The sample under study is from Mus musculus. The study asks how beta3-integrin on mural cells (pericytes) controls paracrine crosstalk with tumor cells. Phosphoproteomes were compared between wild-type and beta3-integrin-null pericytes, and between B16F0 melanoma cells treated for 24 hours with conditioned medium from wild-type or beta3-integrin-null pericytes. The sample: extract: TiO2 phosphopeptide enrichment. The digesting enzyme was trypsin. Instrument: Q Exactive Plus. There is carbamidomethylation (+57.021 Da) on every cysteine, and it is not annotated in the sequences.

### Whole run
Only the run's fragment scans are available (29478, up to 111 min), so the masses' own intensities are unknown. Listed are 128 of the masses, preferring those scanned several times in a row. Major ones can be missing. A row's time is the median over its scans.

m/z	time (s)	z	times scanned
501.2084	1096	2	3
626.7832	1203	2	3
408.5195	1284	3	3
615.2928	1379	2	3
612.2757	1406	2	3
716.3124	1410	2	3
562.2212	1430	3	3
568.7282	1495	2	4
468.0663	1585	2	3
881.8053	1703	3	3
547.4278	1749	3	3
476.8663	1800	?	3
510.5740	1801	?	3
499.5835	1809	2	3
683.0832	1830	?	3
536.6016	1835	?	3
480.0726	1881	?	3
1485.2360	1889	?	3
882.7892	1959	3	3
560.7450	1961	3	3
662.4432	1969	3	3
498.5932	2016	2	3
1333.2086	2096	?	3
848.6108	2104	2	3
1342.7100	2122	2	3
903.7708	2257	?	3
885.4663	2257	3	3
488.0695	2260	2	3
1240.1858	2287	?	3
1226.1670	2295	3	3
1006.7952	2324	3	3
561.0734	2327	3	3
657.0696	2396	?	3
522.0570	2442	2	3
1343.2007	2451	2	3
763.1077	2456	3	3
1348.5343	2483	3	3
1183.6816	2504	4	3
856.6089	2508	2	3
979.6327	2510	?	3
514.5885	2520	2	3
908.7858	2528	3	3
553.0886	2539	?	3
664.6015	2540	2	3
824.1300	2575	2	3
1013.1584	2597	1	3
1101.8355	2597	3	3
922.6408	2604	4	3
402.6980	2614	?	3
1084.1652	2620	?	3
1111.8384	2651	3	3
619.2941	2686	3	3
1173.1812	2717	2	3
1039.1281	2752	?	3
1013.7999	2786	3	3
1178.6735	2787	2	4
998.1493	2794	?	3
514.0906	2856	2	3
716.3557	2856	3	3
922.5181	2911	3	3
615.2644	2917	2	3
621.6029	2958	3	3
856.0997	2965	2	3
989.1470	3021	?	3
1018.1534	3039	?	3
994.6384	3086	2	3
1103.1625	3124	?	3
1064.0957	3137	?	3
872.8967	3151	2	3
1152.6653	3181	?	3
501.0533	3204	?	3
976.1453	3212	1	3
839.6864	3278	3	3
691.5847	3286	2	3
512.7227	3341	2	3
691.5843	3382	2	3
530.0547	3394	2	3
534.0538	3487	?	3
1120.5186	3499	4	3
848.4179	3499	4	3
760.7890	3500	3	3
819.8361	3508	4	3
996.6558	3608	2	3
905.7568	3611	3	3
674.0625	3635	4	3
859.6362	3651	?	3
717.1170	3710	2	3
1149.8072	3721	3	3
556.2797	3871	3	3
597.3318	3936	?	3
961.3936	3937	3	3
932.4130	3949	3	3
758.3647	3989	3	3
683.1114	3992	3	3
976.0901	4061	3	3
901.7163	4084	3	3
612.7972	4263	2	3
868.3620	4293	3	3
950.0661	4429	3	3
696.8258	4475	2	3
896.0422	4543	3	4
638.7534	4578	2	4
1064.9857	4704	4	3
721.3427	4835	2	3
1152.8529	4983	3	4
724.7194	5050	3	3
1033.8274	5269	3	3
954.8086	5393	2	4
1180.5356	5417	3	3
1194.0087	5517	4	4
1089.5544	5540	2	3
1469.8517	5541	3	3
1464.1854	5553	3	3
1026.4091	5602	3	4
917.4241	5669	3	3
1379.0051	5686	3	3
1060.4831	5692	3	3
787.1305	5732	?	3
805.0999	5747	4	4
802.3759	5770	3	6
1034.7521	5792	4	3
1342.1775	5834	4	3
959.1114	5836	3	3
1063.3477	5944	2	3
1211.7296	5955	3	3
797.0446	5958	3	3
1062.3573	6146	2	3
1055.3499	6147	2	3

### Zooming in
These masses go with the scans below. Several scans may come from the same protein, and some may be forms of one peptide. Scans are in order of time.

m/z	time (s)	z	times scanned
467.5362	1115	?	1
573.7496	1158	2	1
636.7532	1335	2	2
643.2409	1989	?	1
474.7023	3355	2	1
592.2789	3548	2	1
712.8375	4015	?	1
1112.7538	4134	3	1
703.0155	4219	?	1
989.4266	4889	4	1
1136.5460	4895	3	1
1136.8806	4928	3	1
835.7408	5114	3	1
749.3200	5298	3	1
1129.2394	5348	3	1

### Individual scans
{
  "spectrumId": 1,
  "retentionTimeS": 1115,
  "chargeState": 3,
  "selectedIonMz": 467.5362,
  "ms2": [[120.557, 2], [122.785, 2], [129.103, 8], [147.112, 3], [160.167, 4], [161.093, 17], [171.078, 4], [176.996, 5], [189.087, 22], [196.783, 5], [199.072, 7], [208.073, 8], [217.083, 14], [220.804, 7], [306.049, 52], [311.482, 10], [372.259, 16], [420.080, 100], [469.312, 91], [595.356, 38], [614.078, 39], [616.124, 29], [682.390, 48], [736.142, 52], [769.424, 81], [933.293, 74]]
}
Plausible peptides:
#1 TSEDTSSGS[Phospho]PPKK 0.98
From: Apoptosis inhibitor 5 (Api5, O35841)
What each peak is: 469.312 y4, 769.424 y8-H3PO4, 682.390 y7-H3PO4, 595.356 y6-H3PO4, 189.087 b2, 161.093 a2, 372.259 y3, 217.083 internal SE, 129.103 y1-H2O, 199.072 internal SE-H2O, 171.078 b2-H2O, 147.112 y1

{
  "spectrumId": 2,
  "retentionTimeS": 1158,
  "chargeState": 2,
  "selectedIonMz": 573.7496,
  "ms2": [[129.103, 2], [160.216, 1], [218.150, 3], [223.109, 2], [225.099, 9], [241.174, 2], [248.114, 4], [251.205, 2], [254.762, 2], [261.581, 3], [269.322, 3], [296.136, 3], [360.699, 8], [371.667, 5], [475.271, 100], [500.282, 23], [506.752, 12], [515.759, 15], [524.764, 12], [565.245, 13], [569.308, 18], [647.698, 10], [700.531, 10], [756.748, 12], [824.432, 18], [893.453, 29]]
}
Plausible peptides:
#1 HSAPSS[Phospho]PNAAK 0.45
#2 HSAPS[Phospho]SPNAAK 0.05
#3 something else 0.50
Positional isomers that this scan does not fully resolve.
From: Ankyrin-repeat and fibronectin type III domain-containing 1 (Ankfn1, A0A571BF63), if the peptide is right
What each peak is under the best match: 500.282 y5, 569.308 y6-H3PO4, 824.432 y9-H3PO4, 565.245 precursor-NH3^2, 524.764 precursor-H3PO4^2, 225.099 b2, 296.136 b3, 218.150 y2, 129.103 y1-H2O

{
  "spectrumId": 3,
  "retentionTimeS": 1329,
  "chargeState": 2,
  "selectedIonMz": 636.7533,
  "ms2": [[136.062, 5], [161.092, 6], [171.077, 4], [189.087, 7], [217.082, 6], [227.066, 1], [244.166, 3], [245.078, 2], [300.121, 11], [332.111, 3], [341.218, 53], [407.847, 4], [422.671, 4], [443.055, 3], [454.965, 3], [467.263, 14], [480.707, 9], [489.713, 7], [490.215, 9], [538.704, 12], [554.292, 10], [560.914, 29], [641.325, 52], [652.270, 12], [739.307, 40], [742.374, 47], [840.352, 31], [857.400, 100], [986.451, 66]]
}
Against scan 1, this peptide measures about 128.09 Da lighter. Recurring here: that scan's b2. Moved by the same mass: scan 1's y3 to 244.166 (y2 here), y4 to 341.218 (y3 here).
Plausible peptides:
#1 TSEDTSSGS[Phospho]PPK 0.95
From: Apoptosis inhibitor 5 (Api5, O35841)
What each peak is: 857.400 y9-H3PO4, 986.451 y10-H3PO4, 341.218 y3, 641.325 y7-H3PO4, 742.374 y8-H3PO4, 739.307 y7, 840.352 y8, 467.263 y5-H3PO4, 652.270 y6, 300.121 b3-H2O, 554.292 y6-H3PO4, 189.087 b2, 161.092 a2, 217.082 internal SE, 171.077 b2-H2O, 332.111 internal SED, 244.166 y2, 245.078 internal ED, 227.066 internal ED-H2O

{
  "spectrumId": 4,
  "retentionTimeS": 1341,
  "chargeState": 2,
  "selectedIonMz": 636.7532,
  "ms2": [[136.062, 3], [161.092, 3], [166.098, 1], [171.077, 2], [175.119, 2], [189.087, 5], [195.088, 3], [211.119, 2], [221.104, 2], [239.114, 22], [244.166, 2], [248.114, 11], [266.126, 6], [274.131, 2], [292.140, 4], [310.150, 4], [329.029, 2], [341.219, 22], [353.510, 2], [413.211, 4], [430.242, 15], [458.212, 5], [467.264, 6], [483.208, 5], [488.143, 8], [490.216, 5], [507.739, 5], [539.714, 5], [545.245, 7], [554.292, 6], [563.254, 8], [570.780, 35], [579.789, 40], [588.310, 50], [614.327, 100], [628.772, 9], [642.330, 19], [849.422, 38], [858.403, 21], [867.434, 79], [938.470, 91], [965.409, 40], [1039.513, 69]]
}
The same precursor as scan 3 and at about the same time. The peaks in common include scan 3's b2, y2 and y3.
Plausible peptides:
#1 TSEDTSSGS[Phospho]PPK 0.80
#2 TSEDTSS[Phospho]GSPPK 0.05
#3 something else 0.15
Positional isomers that this scan does not fully resolve.
From: Apoptosis inhibitor 5 (Api5, O35841)
What each peak is under the best match: 341.219 y3, 467.264 y5-H3PO4, 554.292 y6-H3PO4, 189.087 b2, 490.216 y4-H2O, 161.092 a2, 244.166 y2, 171.077 b2-H2O

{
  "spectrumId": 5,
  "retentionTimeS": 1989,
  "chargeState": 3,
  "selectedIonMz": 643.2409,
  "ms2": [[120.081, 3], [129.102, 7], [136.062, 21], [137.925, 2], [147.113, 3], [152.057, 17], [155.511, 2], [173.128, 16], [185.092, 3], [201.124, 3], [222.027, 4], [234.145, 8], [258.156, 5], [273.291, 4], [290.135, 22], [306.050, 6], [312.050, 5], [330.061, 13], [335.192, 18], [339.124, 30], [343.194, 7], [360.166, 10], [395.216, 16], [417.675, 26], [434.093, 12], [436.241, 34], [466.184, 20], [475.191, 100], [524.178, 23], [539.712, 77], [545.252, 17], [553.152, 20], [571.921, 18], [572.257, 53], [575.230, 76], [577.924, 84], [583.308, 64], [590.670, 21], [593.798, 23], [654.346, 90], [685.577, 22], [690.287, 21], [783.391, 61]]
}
Plausible peptides:
#1 RTHS[Phospho]DAS[Phospho]DDEAFTTSK 0.98
From: Rho GTPase-activating protein 5 (Arhgap5, P97393)
What each peak is: 654.346 y6, 583.308 y5, 783.391 y7, 436.241 y4, 339.124 b5^2, 524.178 b9-H3PO4^2, 290.135 b5-H3PO4^2, 335.192 y3, 395.216 b3, 234.145 y2, 129.102 y1-H2O, 258.156 b2, 120.081 Imm-F, 147.113 y1

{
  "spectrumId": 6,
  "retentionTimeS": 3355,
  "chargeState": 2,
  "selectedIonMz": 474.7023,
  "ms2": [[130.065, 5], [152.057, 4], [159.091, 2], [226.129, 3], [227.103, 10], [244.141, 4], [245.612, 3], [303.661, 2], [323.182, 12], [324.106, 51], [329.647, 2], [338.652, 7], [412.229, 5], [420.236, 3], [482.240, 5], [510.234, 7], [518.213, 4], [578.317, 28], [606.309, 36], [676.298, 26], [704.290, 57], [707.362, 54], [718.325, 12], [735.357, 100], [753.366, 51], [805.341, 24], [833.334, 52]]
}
Plausible peptides:
#1 RS[Phospho]PPWEP 0.99
From: Set1/Ash2 histone methyltransferase complex subunit ASH2 (Ash2l, Q91X20)
What each peak is: 735.357 b6-H3PO4, 704.290 b5, 833.334 b6, 324.106 b2, 606.309 b5-H3PO4, 676.298 a5, 805.341 a6, 323.182 b3-H3PO4, 227.103 y2-H2O, 510.234 y4-H2O, 518.213 b4, 226.129 b2-H3PO4, 420.236 b4-H3PO4, 159.091 Imm-W, 303.661 b5-H3PO4^2

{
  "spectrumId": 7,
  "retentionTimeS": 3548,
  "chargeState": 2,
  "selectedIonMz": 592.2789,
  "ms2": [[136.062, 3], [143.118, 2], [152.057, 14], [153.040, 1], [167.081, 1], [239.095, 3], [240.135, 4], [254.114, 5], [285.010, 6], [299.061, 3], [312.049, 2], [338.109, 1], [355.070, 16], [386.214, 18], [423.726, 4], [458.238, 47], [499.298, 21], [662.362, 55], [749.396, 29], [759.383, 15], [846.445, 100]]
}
Plausible peptides:
#1 GLS[Phospho]PSYLGGPR 0.99
From: Death-inducer obliterator 1 (Dido1, Q8C9B9)
What each peak is: 846.445 y8, 662.362 y6, 458.238 y9-H3PO4^2, 749.396 y7, 499.298 y5, 386.214 y4, 423.726 y8^2, 240.135 b3-H3PO4, 143.118 a2, 338.109 b3

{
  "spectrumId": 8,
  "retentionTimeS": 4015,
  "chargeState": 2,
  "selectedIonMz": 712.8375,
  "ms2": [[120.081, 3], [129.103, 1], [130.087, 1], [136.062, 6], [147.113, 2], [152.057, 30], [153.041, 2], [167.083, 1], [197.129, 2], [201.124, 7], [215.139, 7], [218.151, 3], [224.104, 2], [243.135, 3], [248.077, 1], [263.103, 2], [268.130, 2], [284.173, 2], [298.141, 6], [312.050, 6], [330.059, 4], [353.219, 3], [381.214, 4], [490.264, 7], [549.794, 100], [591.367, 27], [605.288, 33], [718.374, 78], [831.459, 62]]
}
Plausible peptides:
#1 DLS[Phospho]PTLLDNSAAK 0.99
From: CTTNBP2 N-terminal-like protein (Cttnbp2nl, Q99LJ0)
What each peak is: 549.794 y11-H3PO4^2, 718.374 y7, 831.459 y8, 605.288 y6, 490.264 y5, 215.139 internal TL, 201.124 a2, 298.141 b3-H3PO4, 218.151 y2, 147.113 y1, 197.129 internal TL-H2O, 129.103 y1-H2O, 130.087 y1-NH3

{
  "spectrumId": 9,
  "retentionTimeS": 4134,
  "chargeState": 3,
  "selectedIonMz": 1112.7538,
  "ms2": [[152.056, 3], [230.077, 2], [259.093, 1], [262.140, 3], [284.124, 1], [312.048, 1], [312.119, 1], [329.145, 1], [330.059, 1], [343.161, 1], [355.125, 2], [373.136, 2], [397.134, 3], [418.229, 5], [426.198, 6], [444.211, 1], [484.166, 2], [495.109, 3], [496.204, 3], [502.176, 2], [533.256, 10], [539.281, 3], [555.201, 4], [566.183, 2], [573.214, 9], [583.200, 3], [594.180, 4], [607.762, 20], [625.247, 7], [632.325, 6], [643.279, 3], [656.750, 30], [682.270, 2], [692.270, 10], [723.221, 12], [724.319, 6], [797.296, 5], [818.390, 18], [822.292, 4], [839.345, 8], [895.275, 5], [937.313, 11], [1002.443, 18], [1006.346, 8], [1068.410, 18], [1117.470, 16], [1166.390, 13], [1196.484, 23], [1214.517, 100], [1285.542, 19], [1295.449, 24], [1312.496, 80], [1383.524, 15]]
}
Plausible peptides:
#1 EDQEAPDS[Phospho]DVEVDSVEEAPDS[Phospho]DGEVDGVDK 0.75
#2 EDQEAPDSDVEVDS[Phospho]VEEAPDS[Phospho]DGEVDGVDK 0.15
Positional isomers that this scan does not fully resolve.
From: Acidic leucine-rich nuclear phosphoprotein 32 family member B (Anp32b, Q9EST5)
What each peak is under the best match: 1214.517 y12-H3PO4, 1312.496 y12, 656.750 y12^2, 607.762 y12-H3PO4^2, 1285.542 y13-H3PO4, 1002.443 y10-H3PO4, 1068.410 b10-H3PO4, 818.390 y8, 1117.470 y11-H3PO4, 1383.524 y13, 1166.390 b10, 723.221 internal PDS[Phospho]DVE, 533.256 y5, 692.270 y13^2, 573.214 b5, 632.325 y6, 426.198 internal QEAP, 418.229 y4, 555.201 b5-H2O, 594.180 internal PDS[Phospho]DV, 643.279 y13-H3PO4^2, 495.109 internal PDS[Phospho]D, 262.140 y2, 484.166 b4-H2O, 355.125 b3-H2O, 373.136 b3, 502.176 b4, 329.145 internal QEA, 284.124 internal APD, 259.093 internal EE

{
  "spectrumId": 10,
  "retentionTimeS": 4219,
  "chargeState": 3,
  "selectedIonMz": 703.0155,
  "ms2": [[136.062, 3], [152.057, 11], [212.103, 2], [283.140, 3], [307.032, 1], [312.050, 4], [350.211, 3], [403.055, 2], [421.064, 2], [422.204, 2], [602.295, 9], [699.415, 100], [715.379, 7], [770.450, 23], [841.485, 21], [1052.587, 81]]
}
Plausible peptides:
#1 AAS[Phospho]LNYLNQPNAAPLQVSR 0.90
From: Kinesin light chain 4 (Klc4, Q9DBS5)
What each peak is: 699.415 y6, 1052.587 y10, 770.450 y7, 841.485 y8, 602.295 b6-H3PO4, 715.379 b7-H3PO4, 350.211 y6^2, 283.140 internal PNA, 212.103 b3-H3PO4

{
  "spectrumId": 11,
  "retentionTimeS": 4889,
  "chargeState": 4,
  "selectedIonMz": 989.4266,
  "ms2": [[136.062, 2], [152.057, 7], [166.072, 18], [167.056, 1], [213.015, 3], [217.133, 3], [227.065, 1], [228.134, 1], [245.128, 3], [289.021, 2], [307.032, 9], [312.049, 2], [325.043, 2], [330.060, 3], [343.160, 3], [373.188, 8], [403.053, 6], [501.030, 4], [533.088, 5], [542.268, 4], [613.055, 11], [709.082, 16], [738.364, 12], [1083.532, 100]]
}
Plausible peptides:
#1 LNDPFQPFPGNDS[Phospho]PKEKDPDMFCDPFTSSTTTNK 0.60
#2 something else 0.40
From: Epidermal growth factor receptor substrate 15 (Eps15, P42567), if the peptide is right
What each peak is: 1083.532 y10, 738.364 y7, 373.188 internal PFQ, 542.268 y10^2, 343.160 b3, 217.133 internal PF-CO, 245.128 internal PF, 228.134 b2

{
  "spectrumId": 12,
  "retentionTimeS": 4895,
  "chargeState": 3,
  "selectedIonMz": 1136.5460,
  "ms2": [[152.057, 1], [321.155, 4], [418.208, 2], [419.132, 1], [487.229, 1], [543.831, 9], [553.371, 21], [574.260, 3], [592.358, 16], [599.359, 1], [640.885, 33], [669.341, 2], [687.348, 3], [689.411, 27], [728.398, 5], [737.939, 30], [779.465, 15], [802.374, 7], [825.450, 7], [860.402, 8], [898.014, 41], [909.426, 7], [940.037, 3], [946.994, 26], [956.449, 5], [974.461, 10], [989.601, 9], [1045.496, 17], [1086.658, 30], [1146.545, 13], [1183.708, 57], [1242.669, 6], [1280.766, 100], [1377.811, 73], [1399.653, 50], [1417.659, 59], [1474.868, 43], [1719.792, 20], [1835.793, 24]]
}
Plausible peptides:
#1 YSVHSIDTAATS[Phospho]TTPPGS[Phospho]PPPPPPLPEPPVLK 0.50
#2 YSVHSIDTAATST[Phospho]TPPGS[Phospho]PPPPPPLPEPPVLK 0.25
#3 YSVHSIDTAATSTT[Phospho]PPGS[Phospho]PPPPPPLPEPPVLK 0.20
Positional isomers that this scan does not fully resolve.
From: Death-inducer obliterator 1 (Dido1, Q8C9B9)
What each peak is under the best match: 1280.766 y12, 1377.811 y13, 1183.708 y11, 1474.868 y14, 898.014 y18-H3PO4^2, 640.885 y12^2, 1086.658 y10, 737.939 y14^2, 689.411 y13^2, 946.994 y18^2, 1835.793 b18-H3PO4, 553.371 y5, 1045.496 b10, 592.358 y11^2, 779.465 y7, 1146.545 b11, 974.461 b9, 543.831 y10^2, 989.601 y9, 802.374 b7, 956.449 b9-H2O, 574.260 b5, 687.348 b6, 669.341 b6-H2O, 487.229 b4, 419.132 internal PPGS[Phospho], 599.359 internal PPPPPL

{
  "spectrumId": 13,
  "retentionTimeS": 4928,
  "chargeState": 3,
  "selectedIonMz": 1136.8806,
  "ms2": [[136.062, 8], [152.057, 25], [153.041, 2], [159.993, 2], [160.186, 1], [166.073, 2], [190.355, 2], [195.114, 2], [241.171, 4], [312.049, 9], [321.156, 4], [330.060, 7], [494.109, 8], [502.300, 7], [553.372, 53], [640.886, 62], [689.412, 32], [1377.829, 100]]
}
Plausible peptides:
#1 YSVHSIDTAATSTT[Phospho]PPGS[Phospho]PPPPPPLPEPPVLK selected as M+1 0.10
#2 YSVHS[Phospho]IDTAATSTTPPGS[Phospho]PPPPPPLPEPPVLK selected as M+1 0.05
#3 YS[Phospho]VHSIDTAATSTTPPGS[Phospho]PPPPPPLPEPPVLK selected as M+1 0.05
#4 YSVHSIDTAATS[Phospho]TTPPGS[Phospho]PPPPPPLPEPPVLK selected as M+1 0.05
#5 something else 0.75
Positional isomers that this scan does not fully resolve.
From: Death-inducer obliterator 1 (Dido1, Q8C9B9), if the peptide is right
What each peak is under the best match: 1377.829 y13, 640.886 y12^2, 553.372 y5, 689.412 y13^2, 502.300 internal PPPPL, 195.114 internal PP

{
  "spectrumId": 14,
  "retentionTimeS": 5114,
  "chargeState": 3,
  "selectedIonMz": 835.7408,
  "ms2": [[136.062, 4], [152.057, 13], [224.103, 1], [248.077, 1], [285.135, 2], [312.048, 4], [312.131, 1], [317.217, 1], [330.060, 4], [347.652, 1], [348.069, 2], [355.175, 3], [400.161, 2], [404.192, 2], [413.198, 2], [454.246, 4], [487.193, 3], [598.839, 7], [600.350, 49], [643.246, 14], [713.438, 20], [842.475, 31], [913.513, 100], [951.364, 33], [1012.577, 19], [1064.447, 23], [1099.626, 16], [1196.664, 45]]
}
Plausible peptides:
#1 FHDSSS[Phospho]PLLTSGPSVAELPWAVK 0.70
#2 FHDSS[Phospho]SPLLTSGPSVAELPWAVK 0.25
Positional isomers that this scan does not fully resolve.
From: Epidermal growth factor receptor substrate 15 (Eps15, P42567)
What each peak is under the best match: 913.513 y8, 600.350 y5, 1196.664 y11, 951.364 b8, 842.475 y7, 1064.447 b9, 713.438 y6, 1012.577 y9, 1099.626 y10, 643.246 b6-H3PO4, 598.839 y11^2, 454.246 internal PWAV, 487.193 b4, 355.175 internal PWA, 285.135 b2, 400.161 b3, 317.217 y3

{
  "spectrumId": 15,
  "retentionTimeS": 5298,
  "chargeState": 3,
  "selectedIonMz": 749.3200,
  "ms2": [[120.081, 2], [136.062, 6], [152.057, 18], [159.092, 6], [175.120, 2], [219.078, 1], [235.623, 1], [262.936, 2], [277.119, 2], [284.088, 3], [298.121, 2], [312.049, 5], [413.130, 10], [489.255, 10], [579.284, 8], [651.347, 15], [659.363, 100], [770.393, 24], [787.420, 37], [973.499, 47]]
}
Plausible peptides:
#1 ASDS[Phospho]NTHEGFFWQGLWQR 0.35
#2 AS[Phospho]DSNTHEGFFWQGLWQR 0.35
#3 ASDSNT[Phospho]HEGFFWQGLWQR 0.20
Positional isomers that this scan does not fully resolve.
From: F-box only protein 6 (Fbxo6, Q9QZN4)
What each peak is under the best match: 659.363 y5, 973.499 y7, 787.420 y6, 770.393 y6-NH3, 489.255 y3, 159.092 Imm-W, 175.120 y1, 120.081 Imm-F

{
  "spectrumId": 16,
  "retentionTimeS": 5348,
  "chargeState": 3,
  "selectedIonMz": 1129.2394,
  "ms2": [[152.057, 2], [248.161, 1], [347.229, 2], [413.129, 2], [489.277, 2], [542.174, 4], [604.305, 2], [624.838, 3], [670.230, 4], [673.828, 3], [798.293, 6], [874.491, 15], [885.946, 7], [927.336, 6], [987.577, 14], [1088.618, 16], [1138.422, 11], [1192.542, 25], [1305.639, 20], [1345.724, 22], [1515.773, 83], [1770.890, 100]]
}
Plausible peptides:
#1 RPLSAS[Phospho]LGQLNEVGLPSAPILSDESAVDLSNR 0.30
#2 RPLS[Phospho]ASLGQLNEVGLPSAPILSDESAVDLSNR 0.30
#3 something else 0.40
Positional isomers that this scan does not fully resolve.
From: Roquin-1 (Rc3h1, Q4VGL6), if the peptide is right
What each peak is under the best match: 1770.890 y17, 1515.773 y14, 1192.542 y11, 1305.639 y12, 885.946 y17^2, 624.838 b12-H3PO4^2, 673.828 b12^2, 489.277 y4, 604.305 y5

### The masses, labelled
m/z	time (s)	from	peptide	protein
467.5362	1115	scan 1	TSEDTSSGS[Phospho]PPKK	Api5
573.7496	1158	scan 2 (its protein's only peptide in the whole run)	HSAPSS[Phospho]PNAAK (only a guess)	Ankfn1, if the peptide is right (rests on one peptide)
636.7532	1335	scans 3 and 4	TSEDTSSGS[Phospho]PPK	Api5
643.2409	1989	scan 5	RTHS[Phospho]DAS[Phospho]DDEAFTTSK	Arhgap5
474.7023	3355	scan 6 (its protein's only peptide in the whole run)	RS[Phospho]PPWEP	Ash2l (rests on one peptide)
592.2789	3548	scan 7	GLS[Phospho]PSYLGGPR	Dido1
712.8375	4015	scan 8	DLS[Phospho]PTLLDNSAAK	Cttnbp2nl
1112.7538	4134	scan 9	EDQEAPDS[Phospho]DVEVDSVEEAPDS[Phospho]DGEVDGVDK (site uncertain)	Anp32b
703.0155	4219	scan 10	AAS[Phospho]LNYLNQPNAAPLQVSR	Klc4
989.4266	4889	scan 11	LNDPFQPFPGNDS[Phospho]PKEKDPDMFCDPFTSSTTTNK (uncertain)	Eps15, if the peptide is right
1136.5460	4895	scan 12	YSVHSIDTAATS[Phospho]TTPPGS[Phospho]PPPPPPLPEPPVLK (site uncertain)	Dido1
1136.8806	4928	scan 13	YSVHSIDTAATSTT[Phospho]PPGS[Phospho]PPPPPPLPEPPVLK selected as M+1 (only a guess)	Dido1, if the peptide is right
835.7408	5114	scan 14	FHDSSS[Phospho]PLLTSGPSVAELPWAVK (site uncertain)	Eps15
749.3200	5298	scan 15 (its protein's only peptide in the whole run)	ASDS[Phospho]NTHEGFFWQGLWQR (site uncertain)	Fbxo6 (rests on one peptide)
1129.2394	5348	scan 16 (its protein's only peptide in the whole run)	RPLSAS[Phospho]LGQLNEVGLPSAPILSDESAVDLSNR (only a guess)	Rc3h1, if the peptide is right (rests on one peptide)

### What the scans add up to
- Scans 1, 3 and 4: 2 peptides of Apoptosis inhibitor 5 (Api5, O35841). These scans cover residues 456-468 of its 504 residues.
- Scans 7 and 12: 2 peptides of Death-inducer obliterator 1 (Dido1, Q8C9B9). These scans cover residues 1239-1270 and 1838-1848 of its 2256 residues. Scan 13 may belong here too.